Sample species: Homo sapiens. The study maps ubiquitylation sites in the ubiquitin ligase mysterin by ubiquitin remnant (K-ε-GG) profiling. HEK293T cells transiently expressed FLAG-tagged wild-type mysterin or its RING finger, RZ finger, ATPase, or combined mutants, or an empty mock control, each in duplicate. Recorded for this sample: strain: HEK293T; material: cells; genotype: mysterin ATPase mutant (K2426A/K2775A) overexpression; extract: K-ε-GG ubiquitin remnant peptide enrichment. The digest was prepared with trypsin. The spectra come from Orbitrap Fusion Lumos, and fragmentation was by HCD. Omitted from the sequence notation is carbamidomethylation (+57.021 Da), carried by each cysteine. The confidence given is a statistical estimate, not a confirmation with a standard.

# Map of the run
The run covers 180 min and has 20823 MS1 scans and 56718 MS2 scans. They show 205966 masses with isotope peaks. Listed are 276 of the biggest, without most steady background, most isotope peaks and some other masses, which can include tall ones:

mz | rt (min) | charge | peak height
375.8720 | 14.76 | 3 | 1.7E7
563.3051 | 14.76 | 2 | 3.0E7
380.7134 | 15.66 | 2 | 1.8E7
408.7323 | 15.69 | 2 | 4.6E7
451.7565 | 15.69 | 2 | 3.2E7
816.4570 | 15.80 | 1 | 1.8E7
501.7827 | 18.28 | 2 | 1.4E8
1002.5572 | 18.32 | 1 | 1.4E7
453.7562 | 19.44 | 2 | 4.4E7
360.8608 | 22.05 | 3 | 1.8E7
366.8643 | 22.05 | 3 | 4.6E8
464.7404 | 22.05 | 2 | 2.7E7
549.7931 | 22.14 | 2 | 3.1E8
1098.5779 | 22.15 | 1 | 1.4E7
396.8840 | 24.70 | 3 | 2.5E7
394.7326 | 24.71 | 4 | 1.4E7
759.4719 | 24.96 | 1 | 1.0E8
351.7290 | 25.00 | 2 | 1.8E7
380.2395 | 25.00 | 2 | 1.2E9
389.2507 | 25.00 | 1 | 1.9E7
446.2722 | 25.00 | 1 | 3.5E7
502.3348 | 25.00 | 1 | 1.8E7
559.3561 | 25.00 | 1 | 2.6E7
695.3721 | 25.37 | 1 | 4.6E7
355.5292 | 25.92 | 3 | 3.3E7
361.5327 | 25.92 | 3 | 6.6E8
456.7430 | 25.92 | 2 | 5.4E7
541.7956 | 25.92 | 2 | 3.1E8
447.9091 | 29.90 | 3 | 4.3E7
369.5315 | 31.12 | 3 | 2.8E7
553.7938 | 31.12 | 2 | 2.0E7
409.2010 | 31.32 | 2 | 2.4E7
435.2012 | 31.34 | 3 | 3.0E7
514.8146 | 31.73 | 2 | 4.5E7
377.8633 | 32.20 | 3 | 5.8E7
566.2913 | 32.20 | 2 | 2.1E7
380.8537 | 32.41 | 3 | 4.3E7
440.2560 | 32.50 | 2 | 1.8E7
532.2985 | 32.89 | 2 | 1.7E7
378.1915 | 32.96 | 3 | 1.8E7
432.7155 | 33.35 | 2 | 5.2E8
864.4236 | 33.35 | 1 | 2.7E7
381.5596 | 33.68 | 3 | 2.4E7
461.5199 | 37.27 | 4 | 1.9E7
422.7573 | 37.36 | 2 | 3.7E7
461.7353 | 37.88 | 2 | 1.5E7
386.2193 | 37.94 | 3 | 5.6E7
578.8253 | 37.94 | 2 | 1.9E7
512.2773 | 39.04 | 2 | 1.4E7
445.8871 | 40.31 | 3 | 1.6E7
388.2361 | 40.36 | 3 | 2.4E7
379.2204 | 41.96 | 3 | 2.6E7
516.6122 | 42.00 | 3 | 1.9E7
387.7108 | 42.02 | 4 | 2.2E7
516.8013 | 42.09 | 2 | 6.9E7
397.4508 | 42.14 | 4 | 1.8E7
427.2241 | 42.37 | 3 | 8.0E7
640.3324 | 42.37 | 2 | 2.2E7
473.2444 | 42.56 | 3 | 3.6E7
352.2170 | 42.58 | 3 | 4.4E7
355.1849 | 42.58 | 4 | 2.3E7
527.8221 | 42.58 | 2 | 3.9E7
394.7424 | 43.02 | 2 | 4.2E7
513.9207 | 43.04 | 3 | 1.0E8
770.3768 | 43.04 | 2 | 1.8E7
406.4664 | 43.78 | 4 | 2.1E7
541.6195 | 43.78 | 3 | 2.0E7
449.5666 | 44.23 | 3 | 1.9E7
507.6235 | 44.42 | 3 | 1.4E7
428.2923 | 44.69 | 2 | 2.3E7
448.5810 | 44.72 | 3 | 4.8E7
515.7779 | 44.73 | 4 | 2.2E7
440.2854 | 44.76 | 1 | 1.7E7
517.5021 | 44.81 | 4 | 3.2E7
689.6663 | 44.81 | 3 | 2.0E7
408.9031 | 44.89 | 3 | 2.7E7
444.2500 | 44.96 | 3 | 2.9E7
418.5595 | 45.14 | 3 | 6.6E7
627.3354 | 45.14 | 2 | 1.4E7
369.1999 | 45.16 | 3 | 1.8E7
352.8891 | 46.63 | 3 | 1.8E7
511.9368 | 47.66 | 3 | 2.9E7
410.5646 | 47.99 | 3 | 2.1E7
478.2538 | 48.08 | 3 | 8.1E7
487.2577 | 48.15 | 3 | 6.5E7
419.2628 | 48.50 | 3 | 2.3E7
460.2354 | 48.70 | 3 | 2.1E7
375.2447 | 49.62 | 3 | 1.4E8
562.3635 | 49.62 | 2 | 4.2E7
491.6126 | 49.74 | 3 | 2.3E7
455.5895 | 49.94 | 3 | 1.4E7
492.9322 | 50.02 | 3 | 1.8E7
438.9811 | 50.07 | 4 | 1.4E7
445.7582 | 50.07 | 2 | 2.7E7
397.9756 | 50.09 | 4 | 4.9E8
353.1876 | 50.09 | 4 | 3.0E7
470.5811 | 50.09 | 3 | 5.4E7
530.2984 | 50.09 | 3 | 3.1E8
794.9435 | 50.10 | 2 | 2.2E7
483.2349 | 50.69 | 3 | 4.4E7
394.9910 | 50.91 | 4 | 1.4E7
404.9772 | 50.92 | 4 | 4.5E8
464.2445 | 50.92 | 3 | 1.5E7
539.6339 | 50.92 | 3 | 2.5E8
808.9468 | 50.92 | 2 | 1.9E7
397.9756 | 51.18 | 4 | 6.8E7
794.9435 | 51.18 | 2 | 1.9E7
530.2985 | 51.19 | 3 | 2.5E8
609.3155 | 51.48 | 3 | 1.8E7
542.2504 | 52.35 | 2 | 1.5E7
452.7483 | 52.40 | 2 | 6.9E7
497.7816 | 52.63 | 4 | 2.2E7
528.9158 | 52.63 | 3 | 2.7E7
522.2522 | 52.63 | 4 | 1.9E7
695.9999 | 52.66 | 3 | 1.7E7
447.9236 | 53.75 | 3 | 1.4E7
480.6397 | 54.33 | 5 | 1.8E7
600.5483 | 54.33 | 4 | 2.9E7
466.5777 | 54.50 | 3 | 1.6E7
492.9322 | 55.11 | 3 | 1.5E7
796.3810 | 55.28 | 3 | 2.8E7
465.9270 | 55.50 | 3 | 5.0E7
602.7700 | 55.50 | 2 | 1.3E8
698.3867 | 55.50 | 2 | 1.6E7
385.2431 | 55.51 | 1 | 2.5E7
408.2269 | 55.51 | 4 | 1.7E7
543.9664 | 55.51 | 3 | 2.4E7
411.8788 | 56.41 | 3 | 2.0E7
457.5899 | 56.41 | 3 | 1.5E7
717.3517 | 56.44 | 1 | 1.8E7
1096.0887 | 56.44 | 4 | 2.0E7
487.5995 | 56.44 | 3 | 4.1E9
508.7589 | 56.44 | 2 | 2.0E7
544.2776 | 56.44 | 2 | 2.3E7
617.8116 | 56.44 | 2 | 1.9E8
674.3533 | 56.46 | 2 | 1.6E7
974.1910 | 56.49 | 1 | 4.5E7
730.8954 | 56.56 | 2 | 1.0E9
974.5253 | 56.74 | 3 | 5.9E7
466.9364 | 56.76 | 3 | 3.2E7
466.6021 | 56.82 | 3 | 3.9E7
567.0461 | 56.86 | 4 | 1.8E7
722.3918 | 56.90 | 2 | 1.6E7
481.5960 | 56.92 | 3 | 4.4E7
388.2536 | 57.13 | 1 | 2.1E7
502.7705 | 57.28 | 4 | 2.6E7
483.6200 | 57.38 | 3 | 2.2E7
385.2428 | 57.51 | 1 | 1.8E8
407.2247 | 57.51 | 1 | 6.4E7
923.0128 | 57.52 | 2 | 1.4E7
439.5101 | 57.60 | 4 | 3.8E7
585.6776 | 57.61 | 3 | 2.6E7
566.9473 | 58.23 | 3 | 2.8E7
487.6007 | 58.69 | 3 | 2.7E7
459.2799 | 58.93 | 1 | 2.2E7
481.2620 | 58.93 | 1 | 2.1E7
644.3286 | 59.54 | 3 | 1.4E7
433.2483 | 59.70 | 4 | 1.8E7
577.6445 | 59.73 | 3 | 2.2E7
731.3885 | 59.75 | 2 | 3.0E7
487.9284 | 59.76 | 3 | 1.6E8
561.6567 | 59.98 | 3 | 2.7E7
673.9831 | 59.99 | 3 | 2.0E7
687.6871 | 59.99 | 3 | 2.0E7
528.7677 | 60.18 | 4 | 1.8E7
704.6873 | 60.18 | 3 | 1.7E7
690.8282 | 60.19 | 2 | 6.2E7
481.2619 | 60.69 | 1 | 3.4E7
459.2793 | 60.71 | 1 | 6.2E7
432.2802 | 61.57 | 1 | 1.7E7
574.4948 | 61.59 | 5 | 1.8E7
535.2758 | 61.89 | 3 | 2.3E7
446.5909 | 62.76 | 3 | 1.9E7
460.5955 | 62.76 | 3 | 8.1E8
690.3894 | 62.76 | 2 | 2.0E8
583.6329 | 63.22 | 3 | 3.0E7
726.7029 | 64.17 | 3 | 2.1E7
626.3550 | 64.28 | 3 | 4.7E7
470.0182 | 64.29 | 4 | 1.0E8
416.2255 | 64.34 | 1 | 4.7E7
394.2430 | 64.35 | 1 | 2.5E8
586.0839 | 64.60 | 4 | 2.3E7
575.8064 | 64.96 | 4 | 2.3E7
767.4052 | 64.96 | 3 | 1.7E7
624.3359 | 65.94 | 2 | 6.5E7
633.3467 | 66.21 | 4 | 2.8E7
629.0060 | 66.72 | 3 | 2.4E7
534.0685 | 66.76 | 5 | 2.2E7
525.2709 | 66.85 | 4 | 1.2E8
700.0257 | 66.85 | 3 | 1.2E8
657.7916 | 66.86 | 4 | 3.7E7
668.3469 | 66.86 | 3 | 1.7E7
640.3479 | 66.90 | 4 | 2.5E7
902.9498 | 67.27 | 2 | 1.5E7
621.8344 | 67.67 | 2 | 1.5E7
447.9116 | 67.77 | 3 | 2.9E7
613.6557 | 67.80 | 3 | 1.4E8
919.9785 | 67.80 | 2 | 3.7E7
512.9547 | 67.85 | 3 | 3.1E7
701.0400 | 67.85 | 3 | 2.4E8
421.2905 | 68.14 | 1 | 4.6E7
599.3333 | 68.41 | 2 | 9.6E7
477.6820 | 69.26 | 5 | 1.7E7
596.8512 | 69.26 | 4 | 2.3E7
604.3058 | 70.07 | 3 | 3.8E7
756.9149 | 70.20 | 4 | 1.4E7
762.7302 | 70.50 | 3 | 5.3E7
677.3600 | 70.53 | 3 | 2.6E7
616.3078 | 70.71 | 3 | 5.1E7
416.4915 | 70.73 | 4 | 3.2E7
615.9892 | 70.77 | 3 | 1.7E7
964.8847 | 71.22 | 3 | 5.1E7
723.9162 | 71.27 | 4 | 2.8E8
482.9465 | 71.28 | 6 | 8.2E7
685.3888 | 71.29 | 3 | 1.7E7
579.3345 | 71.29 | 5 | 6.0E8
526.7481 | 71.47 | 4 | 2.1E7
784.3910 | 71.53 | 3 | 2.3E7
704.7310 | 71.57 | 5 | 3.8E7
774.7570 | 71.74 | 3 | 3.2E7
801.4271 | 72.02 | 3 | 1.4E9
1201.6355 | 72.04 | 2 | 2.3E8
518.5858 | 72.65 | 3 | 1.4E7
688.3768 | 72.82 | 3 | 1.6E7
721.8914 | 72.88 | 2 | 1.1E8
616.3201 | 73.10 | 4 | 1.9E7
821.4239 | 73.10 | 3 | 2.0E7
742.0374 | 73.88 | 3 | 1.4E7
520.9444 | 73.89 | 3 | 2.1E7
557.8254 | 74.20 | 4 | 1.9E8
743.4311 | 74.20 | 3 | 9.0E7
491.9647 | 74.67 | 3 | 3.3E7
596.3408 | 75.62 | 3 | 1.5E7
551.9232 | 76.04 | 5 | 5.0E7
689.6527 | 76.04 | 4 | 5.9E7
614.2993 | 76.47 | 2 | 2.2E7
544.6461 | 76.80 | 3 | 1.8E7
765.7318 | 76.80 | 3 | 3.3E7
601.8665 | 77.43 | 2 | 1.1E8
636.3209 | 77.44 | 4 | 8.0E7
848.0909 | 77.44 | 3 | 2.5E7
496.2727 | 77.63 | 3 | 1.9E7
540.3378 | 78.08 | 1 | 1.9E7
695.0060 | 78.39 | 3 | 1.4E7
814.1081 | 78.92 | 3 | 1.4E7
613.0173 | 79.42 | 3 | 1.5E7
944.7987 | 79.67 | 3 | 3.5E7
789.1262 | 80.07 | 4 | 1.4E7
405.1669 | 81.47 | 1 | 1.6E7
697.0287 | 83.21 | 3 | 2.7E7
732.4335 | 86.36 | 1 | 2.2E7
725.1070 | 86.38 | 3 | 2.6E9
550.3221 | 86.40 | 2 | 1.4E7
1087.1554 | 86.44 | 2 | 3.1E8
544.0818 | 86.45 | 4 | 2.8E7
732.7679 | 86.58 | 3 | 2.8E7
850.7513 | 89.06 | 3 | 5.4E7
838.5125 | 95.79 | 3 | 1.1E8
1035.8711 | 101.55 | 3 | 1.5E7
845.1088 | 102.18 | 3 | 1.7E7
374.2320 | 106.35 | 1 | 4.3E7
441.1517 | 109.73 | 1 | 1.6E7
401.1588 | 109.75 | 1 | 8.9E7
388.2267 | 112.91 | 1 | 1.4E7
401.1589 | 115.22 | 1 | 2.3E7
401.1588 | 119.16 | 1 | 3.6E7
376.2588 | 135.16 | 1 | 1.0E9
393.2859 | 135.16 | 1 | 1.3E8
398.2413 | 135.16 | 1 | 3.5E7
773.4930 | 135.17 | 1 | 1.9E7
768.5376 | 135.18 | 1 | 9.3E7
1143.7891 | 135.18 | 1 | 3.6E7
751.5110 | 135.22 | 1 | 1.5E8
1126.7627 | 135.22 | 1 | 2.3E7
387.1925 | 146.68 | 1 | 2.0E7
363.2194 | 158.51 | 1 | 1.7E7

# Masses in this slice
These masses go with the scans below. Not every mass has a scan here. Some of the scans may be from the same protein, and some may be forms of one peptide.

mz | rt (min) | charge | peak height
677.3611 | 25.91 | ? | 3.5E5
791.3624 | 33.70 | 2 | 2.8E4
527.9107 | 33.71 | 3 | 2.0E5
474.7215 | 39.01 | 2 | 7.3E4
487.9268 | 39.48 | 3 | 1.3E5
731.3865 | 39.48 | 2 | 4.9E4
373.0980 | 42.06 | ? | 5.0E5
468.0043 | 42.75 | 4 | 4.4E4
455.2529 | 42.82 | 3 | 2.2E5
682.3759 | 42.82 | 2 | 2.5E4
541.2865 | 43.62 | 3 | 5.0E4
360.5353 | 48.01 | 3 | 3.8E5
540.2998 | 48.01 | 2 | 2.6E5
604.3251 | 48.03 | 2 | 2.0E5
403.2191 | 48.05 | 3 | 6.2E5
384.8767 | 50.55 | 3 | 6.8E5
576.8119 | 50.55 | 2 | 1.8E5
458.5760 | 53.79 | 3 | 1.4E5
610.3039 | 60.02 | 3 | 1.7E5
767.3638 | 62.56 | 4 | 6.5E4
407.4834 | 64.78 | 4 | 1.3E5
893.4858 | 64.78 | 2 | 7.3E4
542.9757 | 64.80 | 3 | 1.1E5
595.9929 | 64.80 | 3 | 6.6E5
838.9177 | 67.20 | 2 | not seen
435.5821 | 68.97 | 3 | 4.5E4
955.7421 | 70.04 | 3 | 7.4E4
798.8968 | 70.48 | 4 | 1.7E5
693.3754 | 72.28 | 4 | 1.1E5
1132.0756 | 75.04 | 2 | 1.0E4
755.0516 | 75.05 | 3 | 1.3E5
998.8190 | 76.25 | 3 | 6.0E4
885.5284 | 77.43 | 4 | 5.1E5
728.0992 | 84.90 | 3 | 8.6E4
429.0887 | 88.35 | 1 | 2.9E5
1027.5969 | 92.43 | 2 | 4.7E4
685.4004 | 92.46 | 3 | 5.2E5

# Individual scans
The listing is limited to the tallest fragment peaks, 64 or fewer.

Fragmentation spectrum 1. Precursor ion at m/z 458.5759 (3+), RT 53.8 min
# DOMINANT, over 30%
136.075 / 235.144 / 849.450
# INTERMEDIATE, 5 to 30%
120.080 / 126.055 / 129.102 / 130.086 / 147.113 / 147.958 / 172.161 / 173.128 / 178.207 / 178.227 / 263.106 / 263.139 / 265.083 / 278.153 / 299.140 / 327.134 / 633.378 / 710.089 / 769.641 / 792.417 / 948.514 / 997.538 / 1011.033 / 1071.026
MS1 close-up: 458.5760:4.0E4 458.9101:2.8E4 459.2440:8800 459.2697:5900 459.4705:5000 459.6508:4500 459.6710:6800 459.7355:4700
Possible identities:
  VYYVSEK[GG]IMK [99%]
Peaks accounted for: y1 147.113; y2 278.153; y4 633.378; y6 849.450; y7 948.514; b2 263.139; y1-H2O 129.102; y1-NH3 130.086; a2 235.144; internal-YY-CO 299.140; internal-YY 327.134; Imm-Y 136.075

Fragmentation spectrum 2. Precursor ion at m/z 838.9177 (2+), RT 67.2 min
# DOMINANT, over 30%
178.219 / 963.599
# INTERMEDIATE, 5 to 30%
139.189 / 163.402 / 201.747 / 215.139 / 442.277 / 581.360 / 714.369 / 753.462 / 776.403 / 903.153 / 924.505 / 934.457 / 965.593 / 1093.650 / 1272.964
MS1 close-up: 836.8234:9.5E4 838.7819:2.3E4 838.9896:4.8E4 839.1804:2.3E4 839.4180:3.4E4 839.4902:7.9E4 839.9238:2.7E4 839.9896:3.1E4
Possible identities:
  TIFAYFTGSK[GG]DAGGK [50%]
  TIFAYFTGSKDAGGK[GG] [10%]
These differ only in where the modification sits.
Peaks accounted for, assuming the first: y7 776.403; y9 934.457; b2 215.139

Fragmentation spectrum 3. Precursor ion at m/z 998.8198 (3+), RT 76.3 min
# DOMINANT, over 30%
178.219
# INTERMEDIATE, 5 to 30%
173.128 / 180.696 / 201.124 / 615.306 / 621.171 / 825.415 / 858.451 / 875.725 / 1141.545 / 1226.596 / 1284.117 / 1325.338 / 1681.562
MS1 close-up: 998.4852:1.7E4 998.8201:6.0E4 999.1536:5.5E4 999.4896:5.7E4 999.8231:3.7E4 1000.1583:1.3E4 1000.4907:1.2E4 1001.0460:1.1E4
Possible identities:
  SLDLDGLSK[GG]SSQGSEFLEEPDKLEEK [55%]
Peaks accounted for: y7 858.451; y10²⁺ 615.306; y14²⁺ 825.415; b2 201.124; a2 173.128

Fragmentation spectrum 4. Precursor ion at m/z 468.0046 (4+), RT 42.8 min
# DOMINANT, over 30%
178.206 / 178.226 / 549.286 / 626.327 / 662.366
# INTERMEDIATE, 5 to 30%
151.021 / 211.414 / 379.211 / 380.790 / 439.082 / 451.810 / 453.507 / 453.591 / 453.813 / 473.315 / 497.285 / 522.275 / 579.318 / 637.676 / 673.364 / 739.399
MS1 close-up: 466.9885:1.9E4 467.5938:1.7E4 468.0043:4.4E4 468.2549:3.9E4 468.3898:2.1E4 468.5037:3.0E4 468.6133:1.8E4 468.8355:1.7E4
Possible identities: no reliable match

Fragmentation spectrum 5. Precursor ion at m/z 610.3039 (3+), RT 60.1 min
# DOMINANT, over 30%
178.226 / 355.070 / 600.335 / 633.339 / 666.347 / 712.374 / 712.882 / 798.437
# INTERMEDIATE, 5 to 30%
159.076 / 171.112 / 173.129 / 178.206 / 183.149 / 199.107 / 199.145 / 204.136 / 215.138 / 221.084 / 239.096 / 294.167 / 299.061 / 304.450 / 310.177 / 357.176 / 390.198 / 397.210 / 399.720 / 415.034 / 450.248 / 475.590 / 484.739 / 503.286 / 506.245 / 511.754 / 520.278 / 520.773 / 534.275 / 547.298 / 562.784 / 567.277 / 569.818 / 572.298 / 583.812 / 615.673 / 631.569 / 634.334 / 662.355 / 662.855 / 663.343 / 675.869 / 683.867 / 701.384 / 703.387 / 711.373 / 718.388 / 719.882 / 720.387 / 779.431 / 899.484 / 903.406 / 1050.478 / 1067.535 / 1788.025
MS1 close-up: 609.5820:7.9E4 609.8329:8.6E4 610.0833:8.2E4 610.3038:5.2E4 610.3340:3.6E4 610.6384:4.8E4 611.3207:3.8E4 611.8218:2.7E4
Possible identities:
  ISK[GG]ESEDFIVEQYK [90%]
Peaks accounted for: y2 310.177; y4 567.277; y5 666.347; y6 779.431; b7 903.406; b8 1050.478; a2 173.129

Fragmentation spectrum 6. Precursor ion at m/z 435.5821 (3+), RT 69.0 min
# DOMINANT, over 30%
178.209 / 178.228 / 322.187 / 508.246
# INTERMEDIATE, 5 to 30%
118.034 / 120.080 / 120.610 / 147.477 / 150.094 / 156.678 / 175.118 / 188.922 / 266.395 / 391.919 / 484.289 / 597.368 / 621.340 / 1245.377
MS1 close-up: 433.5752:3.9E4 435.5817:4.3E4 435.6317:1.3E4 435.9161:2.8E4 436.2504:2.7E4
Possible identities:
  K[GG]LQLSLADFR [99%]
Peaks accounted for: y1 175.118; y2 322.187; y4 508.246; y5 621.340; b3 484.289; b4 597.368; Imm-F 120.080

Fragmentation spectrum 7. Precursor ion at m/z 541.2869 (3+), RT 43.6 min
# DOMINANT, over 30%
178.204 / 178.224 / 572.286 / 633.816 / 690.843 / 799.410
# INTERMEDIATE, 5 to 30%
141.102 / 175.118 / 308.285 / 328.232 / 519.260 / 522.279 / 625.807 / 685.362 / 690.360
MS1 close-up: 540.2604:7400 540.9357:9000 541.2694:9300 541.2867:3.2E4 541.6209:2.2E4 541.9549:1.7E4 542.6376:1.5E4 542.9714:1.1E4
Possible identities:
  K[GG]IASATHNIYAYR [99%]
Peaks accounted for: y1 175.118; y4 572.286; y5 685.362; y6 799.410; y8²⁺ 519.260; y11²⁺ 633.816; y12²⁺ 690.360; a2 328.232

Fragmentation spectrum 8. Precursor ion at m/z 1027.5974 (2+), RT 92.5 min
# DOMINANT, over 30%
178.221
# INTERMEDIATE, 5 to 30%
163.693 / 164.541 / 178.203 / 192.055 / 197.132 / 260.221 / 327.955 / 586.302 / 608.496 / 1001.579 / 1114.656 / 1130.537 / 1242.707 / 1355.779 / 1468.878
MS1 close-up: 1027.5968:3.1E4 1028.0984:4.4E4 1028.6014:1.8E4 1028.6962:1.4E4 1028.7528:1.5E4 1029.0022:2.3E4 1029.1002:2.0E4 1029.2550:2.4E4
Possible identities:
  LIETELLQLTQLELK[GG]R [90%]
Peaks accounted for: y7 1001.579; y8 1114.656; y9 1242.707; y10 1355.779; y11 1468.878; b5 586.302

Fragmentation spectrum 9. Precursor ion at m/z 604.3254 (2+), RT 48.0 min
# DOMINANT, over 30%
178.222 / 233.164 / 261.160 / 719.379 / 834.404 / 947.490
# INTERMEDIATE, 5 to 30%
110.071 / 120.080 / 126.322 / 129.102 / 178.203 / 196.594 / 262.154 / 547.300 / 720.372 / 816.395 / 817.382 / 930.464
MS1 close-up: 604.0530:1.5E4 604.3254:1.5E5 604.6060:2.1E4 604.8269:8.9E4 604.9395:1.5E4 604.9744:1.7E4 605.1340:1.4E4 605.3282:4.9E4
Possible identities:
  FLLDTNK[GG]SR [99%]
Peaks accounted for: y2 262.154; y5 719.379; y6 834.404; y7 947.490; b2 261.160; y6-H2O 816.395; y6-NH3 817.382; y7-NH3 930.464; a2 233.164; Imm-F 120.080

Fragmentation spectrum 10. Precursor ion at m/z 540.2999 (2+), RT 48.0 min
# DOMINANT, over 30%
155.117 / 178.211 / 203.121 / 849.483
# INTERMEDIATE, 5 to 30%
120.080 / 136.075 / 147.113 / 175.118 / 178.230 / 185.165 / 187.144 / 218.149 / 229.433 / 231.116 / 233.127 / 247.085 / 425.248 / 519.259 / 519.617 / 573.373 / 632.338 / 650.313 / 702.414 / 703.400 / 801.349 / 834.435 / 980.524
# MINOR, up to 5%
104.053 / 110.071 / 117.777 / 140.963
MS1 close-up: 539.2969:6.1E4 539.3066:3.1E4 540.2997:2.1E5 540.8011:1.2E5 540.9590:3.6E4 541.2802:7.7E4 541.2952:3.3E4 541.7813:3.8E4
Possible identities:
  VMFEK[GG]IAK [99%]
Peaks accounted for: y1 147.113; y2 218.149; y4 573.373; y5 702.414; y6 849.483; y6²⁺ 425.248; y7 980.524; b2 231.116; a2 203.121; internal-FEK[GG] 519.259; internal-FEK[GG]I 632.338; Imm-M 104.053; Imm-F 120.080

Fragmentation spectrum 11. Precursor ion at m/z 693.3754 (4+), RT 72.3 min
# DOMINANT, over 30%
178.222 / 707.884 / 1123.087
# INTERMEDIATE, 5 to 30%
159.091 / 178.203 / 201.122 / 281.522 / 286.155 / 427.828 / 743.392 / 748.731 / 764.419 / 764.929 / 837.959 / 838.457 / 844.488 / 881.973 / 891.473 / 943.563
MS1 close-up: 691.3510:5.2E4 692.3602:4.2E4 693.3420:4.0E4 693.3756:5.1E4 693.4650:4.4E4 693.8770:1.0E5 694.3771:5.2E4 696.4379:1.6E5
Possible identities:
  VWIKPGAEQSFLYGNHVLK[GG]SGLGR [90%]
Peaks accounted for: y7 844.488; y8 943.563; y12²⁺ 707.884; y13²⁺ 764.419; y14²⁺ 837.959; y20³⁺ 748.731; b2 286.155; Imm-W 159.091; y14²⁺ 13C 838.457

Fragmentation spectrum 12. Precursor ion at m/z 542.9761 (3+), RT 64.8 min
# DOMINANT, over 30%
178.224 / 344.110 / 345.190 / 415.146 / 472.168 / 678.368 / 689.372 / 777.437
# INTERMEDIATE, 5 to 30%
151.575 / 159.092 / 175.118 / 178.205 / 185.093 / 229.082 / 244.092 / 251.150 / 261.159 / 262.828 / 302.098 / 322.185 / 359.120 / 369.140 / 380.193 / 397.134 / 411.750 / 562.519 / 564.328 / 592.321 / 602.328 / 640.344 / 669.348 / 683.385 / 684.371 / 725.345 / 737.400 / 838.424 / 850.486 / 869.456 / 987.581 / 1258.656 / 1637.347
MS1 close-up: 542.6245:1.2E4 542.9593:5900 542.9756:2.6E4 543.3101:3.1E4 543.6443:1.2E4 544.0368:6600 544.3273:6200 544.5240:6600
Possible identities:
  FLLHEPIVNK[GG]FR [99%]
Peaks accounted for: y1 175.118; y2 322.185; y3 564.328; y4 678.368; y5 777.437; y7 987.581; b2 261.159; b5 640.344; b6 737.400; b7 850.486; internal-LHE 380.193

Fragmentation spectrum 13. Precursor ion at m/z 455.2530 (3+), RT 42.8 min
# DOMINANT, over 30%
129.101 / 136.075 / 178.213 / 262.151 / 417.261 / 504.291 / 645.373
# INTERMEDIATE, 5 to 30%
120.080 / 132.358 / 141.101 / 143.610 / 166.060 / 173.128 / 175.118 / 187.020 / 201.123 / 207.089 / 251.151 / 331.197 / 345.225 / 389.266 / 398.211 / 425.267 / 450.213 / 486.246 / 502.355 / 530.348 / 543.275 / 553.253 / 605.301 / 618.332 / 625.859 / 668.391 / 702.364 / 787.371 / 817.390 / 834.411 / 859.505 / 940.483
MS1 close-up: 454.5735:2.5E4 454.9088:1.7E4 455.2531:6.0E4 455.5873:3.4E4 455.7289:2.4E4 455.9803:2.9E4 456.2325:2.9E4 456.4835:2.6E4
Against scan 9, the neutral mass is about 156.10 Da heavier. Recurring here: scan 9's y2 and y6. Moved by the same mass: scan 9's b2 to 417.261 (b3 here).
Possible identities:
  RFLLDTNK[GG]SR [99%]
Peaks accounted for: y1 175.118; y2 262.151; y3 504.291; y4 618.332; y6 834.411; b3 417.261; b4 530.348; b5 645.373; y5-NH3 702.364; y6-NH3 817.390; a3 389.266; a4 502.355; Imm-F 120.080

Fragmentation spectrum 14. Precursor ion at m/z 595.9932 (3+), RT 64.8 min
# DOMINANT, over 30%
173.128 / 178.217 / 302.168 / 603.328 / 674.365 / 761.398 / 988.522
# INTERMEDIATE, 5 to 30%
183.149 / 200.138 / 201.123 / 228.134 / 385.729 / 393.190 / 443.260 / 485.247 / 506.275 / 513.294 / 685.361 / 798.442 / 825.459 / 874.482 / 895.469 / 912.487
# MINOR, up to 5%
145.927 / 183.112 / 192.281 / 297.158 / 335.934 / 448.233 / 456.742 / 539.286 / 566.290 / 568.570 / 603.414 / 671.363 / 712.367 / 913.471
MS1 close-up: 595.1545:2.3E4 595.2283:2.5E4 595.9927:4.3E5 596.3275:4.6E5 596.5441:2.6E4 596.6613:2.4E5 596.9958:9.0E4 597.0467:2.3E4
Possible identities:
  SLK[GG]QNINLSAPIMSR [99%]
Peaks accounted for: y3 393.190; y4 506.275; y5 603.328; y5²⁺ 302.168; y6 674.365; y7 761.398; y8 874.482; y9 988.522; b2 201.123; b3 443.260; b5 685.361; b6 798.442; b7 912.487; b8²⁺ 513.294; b2-H2O 183.112; b7-NH3 895.469; b7-NH3²⁺ 448.233; a2 173.128; internal-NI-CO 200.138; internal-NI 228.134; internal-K[GG]QN 485.247

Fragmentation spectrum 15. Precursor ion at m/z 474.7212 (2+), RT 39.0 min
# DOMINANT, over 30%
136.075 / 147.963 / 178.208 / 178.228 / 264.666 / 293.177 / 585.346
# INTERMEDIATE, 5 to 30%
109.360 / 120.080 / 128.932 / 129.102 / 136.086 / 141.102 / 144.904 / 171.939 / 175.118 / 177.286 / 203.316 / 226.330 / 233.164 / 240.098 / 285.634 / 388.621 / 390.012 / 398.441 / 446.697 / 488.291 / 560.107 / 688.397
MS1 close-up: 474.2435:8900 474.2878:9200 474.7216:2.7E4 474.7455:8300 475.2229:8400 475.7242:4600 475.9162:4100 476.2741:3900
Possible identities: none found

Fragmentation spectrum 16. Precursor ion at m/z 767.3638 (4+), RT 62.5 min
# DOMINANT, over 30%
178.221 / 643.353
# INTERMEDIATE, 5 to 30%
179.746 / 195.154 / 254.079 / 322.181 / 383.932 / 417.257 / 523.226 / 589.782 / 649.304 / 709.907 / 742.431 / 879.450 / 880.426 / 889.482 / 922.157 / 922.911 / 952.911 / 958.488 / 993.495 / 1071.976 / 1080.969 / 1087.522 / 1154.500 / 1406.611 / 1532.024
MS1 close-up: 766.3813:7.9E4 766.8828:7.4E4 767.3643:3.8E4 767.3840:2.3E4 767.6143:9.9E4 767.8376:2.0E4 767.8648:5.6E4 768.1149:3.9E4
Possible identities:
  MSSEMHSLHNHLQSPWSTSFVPEK[GG]R [60%]
Peaks accounted for: y2 417.257; y4 643.353; y4²⁺ 322.181; y5 742.431; y6 889.482; y14-H2O²⁺ 879.450; b19-NH3²⁺ 1080.969; b20-NH3²⁺ 1154.500

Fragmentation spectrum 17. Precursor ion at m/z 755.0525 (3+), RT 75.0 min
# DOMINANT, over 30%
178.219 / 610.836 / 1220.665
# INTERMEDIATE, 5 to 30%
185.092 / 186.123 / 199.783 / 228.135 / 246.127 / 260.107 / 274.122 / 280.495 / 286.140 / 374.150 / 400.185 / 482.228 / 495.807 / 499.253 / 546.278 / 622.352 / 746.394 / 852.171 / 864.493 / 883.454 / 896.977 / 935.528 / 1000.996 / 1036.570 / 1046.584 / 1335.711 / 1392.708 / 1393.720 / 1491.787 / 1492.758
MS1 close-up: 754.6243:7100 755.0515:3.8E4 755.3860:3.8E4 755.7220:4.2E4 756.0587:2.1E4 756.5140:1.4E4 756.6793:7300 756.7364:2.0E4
Possible identities:
  GDINVCIVGDPSTAK[GG]SQFLK [99%]
Peaks accounted for: y5 622.352; y6 864.493; y7 935.528; y8 1036.570; y10 1220.665; y10²⁺ 610.836; y11 1335.711; y12 1392.708; y13 1491.787; y13²⁺ 746.394; b3 286.140; b4 400.185; b5 499.253; b5-NH3 482.228; internal-PS 185.092; internal-IN 228.135; internal-CI-CO 246.127; internal-VC 260.107; internal-CI 274.122; internal-NVC 374.150; y12 13C 1393.720

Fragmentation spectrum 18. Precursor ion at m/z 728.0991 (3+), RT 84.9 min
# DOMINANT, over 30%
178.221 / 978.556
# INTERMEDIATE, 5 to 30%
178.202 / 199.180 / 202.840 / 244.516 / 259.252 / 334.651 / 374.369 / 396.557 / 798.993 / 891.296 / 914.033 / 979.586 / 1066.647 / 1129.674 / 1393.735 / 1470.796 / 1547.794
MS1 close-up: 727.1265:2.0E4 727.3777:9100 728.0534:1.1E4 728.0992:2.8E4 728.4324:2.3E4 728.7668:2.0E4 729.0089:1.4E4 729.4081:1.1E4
Possible identities:
  LIETELLQLTQLELK[GG]RK [80%]
  LIETELLQLTQLELKRK[GG] [10%]
These differ only in where the modification sits.
Peaks accounted for, assuming the first: y8 1129.674; y12²⁺ 798.993; y14²⁺ 914.033; y15²⁺ 978.556; a2 199.180

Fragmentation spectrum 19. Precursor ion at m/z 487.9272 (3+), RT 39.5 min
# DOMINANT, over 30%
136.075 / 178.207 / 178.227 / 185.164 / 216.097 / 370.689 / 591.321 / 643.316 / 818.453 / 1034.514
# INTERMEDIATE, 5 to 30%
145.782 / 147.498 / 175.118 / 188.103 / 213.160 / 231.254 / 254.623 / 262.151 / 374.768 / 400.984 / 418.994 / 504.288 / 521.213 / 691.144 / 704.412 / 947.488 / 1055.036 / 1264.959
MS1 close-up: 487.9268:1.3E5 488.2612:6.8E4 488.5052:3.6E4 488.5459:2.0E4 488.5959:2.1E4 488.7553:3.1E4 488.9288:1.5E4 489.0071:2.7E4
Possible identities:
  LVNTSENLSK[GG]SR [99%]
Peaks accounted for: y1 175.118; y2 262.151; y3 504.288; y4 591.321; y5 704.412; y6 818.453; y7 947.488; y8 1034.514; b2 213.160; a2 185.164; internal-NT-CO 188.103; internal-NT 216.097

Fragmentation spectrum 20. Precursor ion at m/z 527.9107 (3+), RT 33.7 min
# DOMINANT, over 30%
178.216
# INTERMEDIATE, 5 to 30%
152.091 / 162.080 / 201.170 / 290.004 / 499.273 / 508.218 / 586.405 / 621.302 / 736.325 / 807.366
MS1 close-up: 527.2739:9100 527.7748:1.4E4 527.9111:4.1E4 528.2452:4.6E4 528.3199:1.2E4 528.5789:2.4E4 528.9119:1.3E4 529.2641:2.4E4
Possible identities:
  QESTSK[GG]ADLNCSK [90%]
Peaks accounted for: y4 508.218; y5 621.302; y6 736.325; y7 807.366

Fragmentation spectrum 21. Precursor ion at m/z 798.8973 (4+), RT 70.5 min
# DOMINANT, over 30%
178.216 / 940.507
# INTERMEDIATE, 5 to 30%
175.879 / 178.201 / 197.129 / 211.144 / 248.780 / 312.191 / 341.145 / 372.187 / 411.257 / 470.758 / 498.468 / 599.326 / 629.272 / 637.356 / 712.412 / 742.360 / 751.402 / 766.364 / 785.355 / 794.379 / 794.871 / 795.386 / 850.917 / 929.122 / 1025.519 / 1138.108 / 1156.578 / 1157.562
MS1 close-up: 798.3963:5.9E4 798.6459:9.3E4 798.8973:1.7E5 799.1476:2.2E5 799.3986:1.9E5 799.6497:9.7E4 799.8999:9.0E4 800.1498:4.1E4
Possible identities:
  VPITPENPCK[GG]EIIGGTSESEPMLSHTVR [90%]
Peaks accounted for: y5 599.326; y6 712.412; y8 940.507; y8²⁺ 470.758; y10 1156.578; y15²⁺ 794.379; y16²⁺ 850.917; b2 197.129; b4 411.257; b6 637.356; b7 751.402; internal-PI 211.144; internal-PIT 312.191; internal-PEN 341.145; internal-K[GG]E 372.187; internal-PCK[GG]E 629.272; internal-PCK[GG]EI 742.360

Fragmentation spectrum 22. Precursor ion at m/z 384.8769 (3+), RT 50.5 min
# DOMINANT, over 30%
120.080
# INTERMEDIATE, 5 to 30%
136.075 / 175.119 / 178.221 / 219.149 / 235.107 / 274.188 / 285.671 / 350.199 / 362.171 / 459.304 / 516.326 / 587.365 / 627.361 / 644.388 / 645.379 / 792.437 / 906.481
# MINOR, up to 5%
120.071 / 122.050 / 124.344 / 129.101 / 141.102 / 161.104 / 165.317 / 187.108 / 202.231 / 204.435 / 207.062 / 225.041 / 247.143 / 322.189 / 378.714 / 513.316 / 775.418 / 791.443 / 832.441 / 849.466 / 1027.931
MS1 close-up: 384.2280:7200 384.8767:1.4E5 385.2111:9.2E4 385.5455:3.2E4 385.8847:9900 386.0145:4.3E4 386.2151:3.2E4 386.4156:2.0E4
Possible identities:
  FVDFQK[GG]VR [99%]
Peaks accounted for: y1 175.119; y2 274.188; y3 516.326; y4 644.388; y5 791.443; y6 906.481; b2 247.143; b3 362.171; y4-NH3 627.361; a2 219.149; Imm-F 120.080

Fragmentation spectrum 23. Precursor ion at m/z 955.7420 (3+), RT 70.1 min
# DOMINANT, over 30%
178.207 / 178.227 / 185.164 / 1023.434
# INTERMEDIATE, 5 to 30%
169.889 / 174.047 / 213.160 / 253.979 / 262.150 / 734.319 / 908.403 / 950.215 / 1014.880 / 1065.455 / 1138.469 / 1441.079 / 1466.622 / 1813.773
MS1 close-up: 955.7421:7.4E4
Possible identities:
  LVFDDFCDSSNVSNK[GG]DSSEDDISR [90%]
Peaks accounted for: y2 262.150; y6 734.319; y8 908.403; y9 1023.434; y12 1466.622; y19²⁺ 1138.469; b2 213.160; a2 185.164

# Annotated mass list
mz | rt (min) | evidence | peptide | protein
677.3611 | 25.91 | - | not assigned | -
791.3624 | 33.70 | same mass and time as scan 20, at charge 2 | QESTSK[GG]ADLNCSK | OBI1
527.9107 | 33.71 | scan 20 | QESTSK[GG]ADLNCSK | OBI1
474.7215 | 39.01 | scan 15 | not assigned | -
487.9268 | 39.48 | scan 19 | LVNTSENLSK[GG]SR | VTI1B
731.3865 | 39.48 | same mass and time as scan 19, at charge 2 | LVNTSENLSK[GG]SR | VTI1B
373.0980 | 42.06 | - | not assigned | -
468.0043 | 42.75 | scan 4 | not assigned | -
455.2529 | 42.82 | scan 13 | RFLLDTNK[GG]SR | MCM6
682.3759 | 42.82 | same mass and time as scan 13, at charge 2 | RFLLDTNK[GG]SR | MCM6
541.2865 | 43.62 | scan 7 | K[GG]IASATHNIYAYR | IMPACT
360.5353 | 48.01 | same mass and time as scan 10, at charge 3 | VMFEK[GG]IAK | NIP7
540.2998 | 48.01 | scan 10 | VMFEK[GG]IAK | NIP7
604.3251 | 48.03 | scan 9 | FLLDTNK[GG]SR | MCM6
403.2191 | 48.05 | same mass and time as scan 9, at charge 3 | FLLDTNK[GG]SR | MCM6
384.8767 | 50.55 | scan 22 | FVDFQK[GG]VR | MCM6
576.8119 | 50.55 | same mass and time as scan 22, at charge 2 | FVDFQK[GG]VR | MCM6
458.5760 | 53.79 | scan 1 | VYYVSEK[GG]IMK | NIP7
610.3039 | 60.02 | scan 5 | ISK[GG]ESEDFIVEQYK | MCM6
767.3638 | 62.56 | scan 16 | MSSEMHSLHNHLQSPWSTSFVPEK[GG]R (uncertain) | OBI1, if the peptide is right
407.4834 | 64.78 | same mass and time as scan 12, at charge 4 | FLLHEPIVNK[GG]FR | PES1
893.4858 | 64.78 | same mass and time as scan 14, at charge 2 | SLK[GG]QNINLSAPIMSR | MCM6
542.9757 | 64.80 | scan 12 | FLLHEPIVNK[GG]FR | PES1
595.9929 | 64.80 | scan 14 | SLK[GG]QNINLSAPIMSR | MCM6
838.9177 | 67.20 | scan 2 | TIFAYFTGSK[GG]DAGGK (only a guess) | TXNDC17, if the peptide is right
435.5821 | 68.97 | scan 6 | K[GG]LQLSLADFR | PES1
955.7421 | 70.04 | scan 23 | LVFDDFCDSSNVSNK[GG]DSSEDDISR | OBI1
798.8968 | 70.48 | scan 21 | VPITPENPCK[GG]EIIGGTSESEPMLSHTVR | OBI1
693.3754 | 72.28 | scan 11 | VWIKPGAEQSFLYGNHVLK[GG]SGLGR | NIP7
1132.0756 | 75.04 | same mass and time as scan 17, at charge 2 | GDINVCIVGDPSTAK[GG]SQFLK | MCM6
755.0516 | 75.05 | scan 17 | GDINVCIVGDPSTAK[GG]SQFLK | MCM6
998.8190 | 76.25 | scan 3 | SLDLDGLSK[GG]SSQGSEFLEEPDKLEEK (uncertain) | OBI1, if the peptide is right
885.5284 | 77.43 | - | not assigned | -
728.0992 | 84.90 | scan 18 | LIETELLQLTQLELK[GG]RK (site uncertain) | LRSAM1
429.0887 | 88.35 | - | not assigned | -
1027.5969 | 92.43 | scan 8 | LIETELLQLTQLELK[GG]R | LRSAM1
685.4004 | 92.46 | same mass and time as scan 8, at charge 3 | LIETELLQLTQLELK[GG]R | LRSAM1

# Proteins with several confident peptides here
- Scans 1, 10 and 11: 3 peptides of 60S ribosome subunit biogenesis protein NIP7 homolog (NIP7, Q9Y221). These scans cover residues 11-18, 44-53 and 97-120 of its 180 residues.
- Scans 5, 9, 13, 14, 17 and 22: 6 peptides of DNA replication licensing factor MCM6 (MCM6, Q14566). These scans cover residues 190-207, 388-407, 515-529 and 586-599 of its 821 residues.
- Scans 6 and 12: 2 peptides of Pescadillo homolog (PES1, O00541). These scans cover residues 26-35 and 72-83 of its 588 residues.
- Scans 8 and 18: 2 peptides of E3 ubiquitin-protein ligase LRSAM1 (LRSAM1, Q6UWE0). These scans cover residues 477-493 of its 723 residues.
- Scans 20, 21 and 23: 3 peptides of ORC ubiquitin ligase 1 (OBI1, Q5W0B1). These scans cover residues 57-84, 328-340 and 426-449 of its 726 residues. Scans 3 and 16 may belong here too.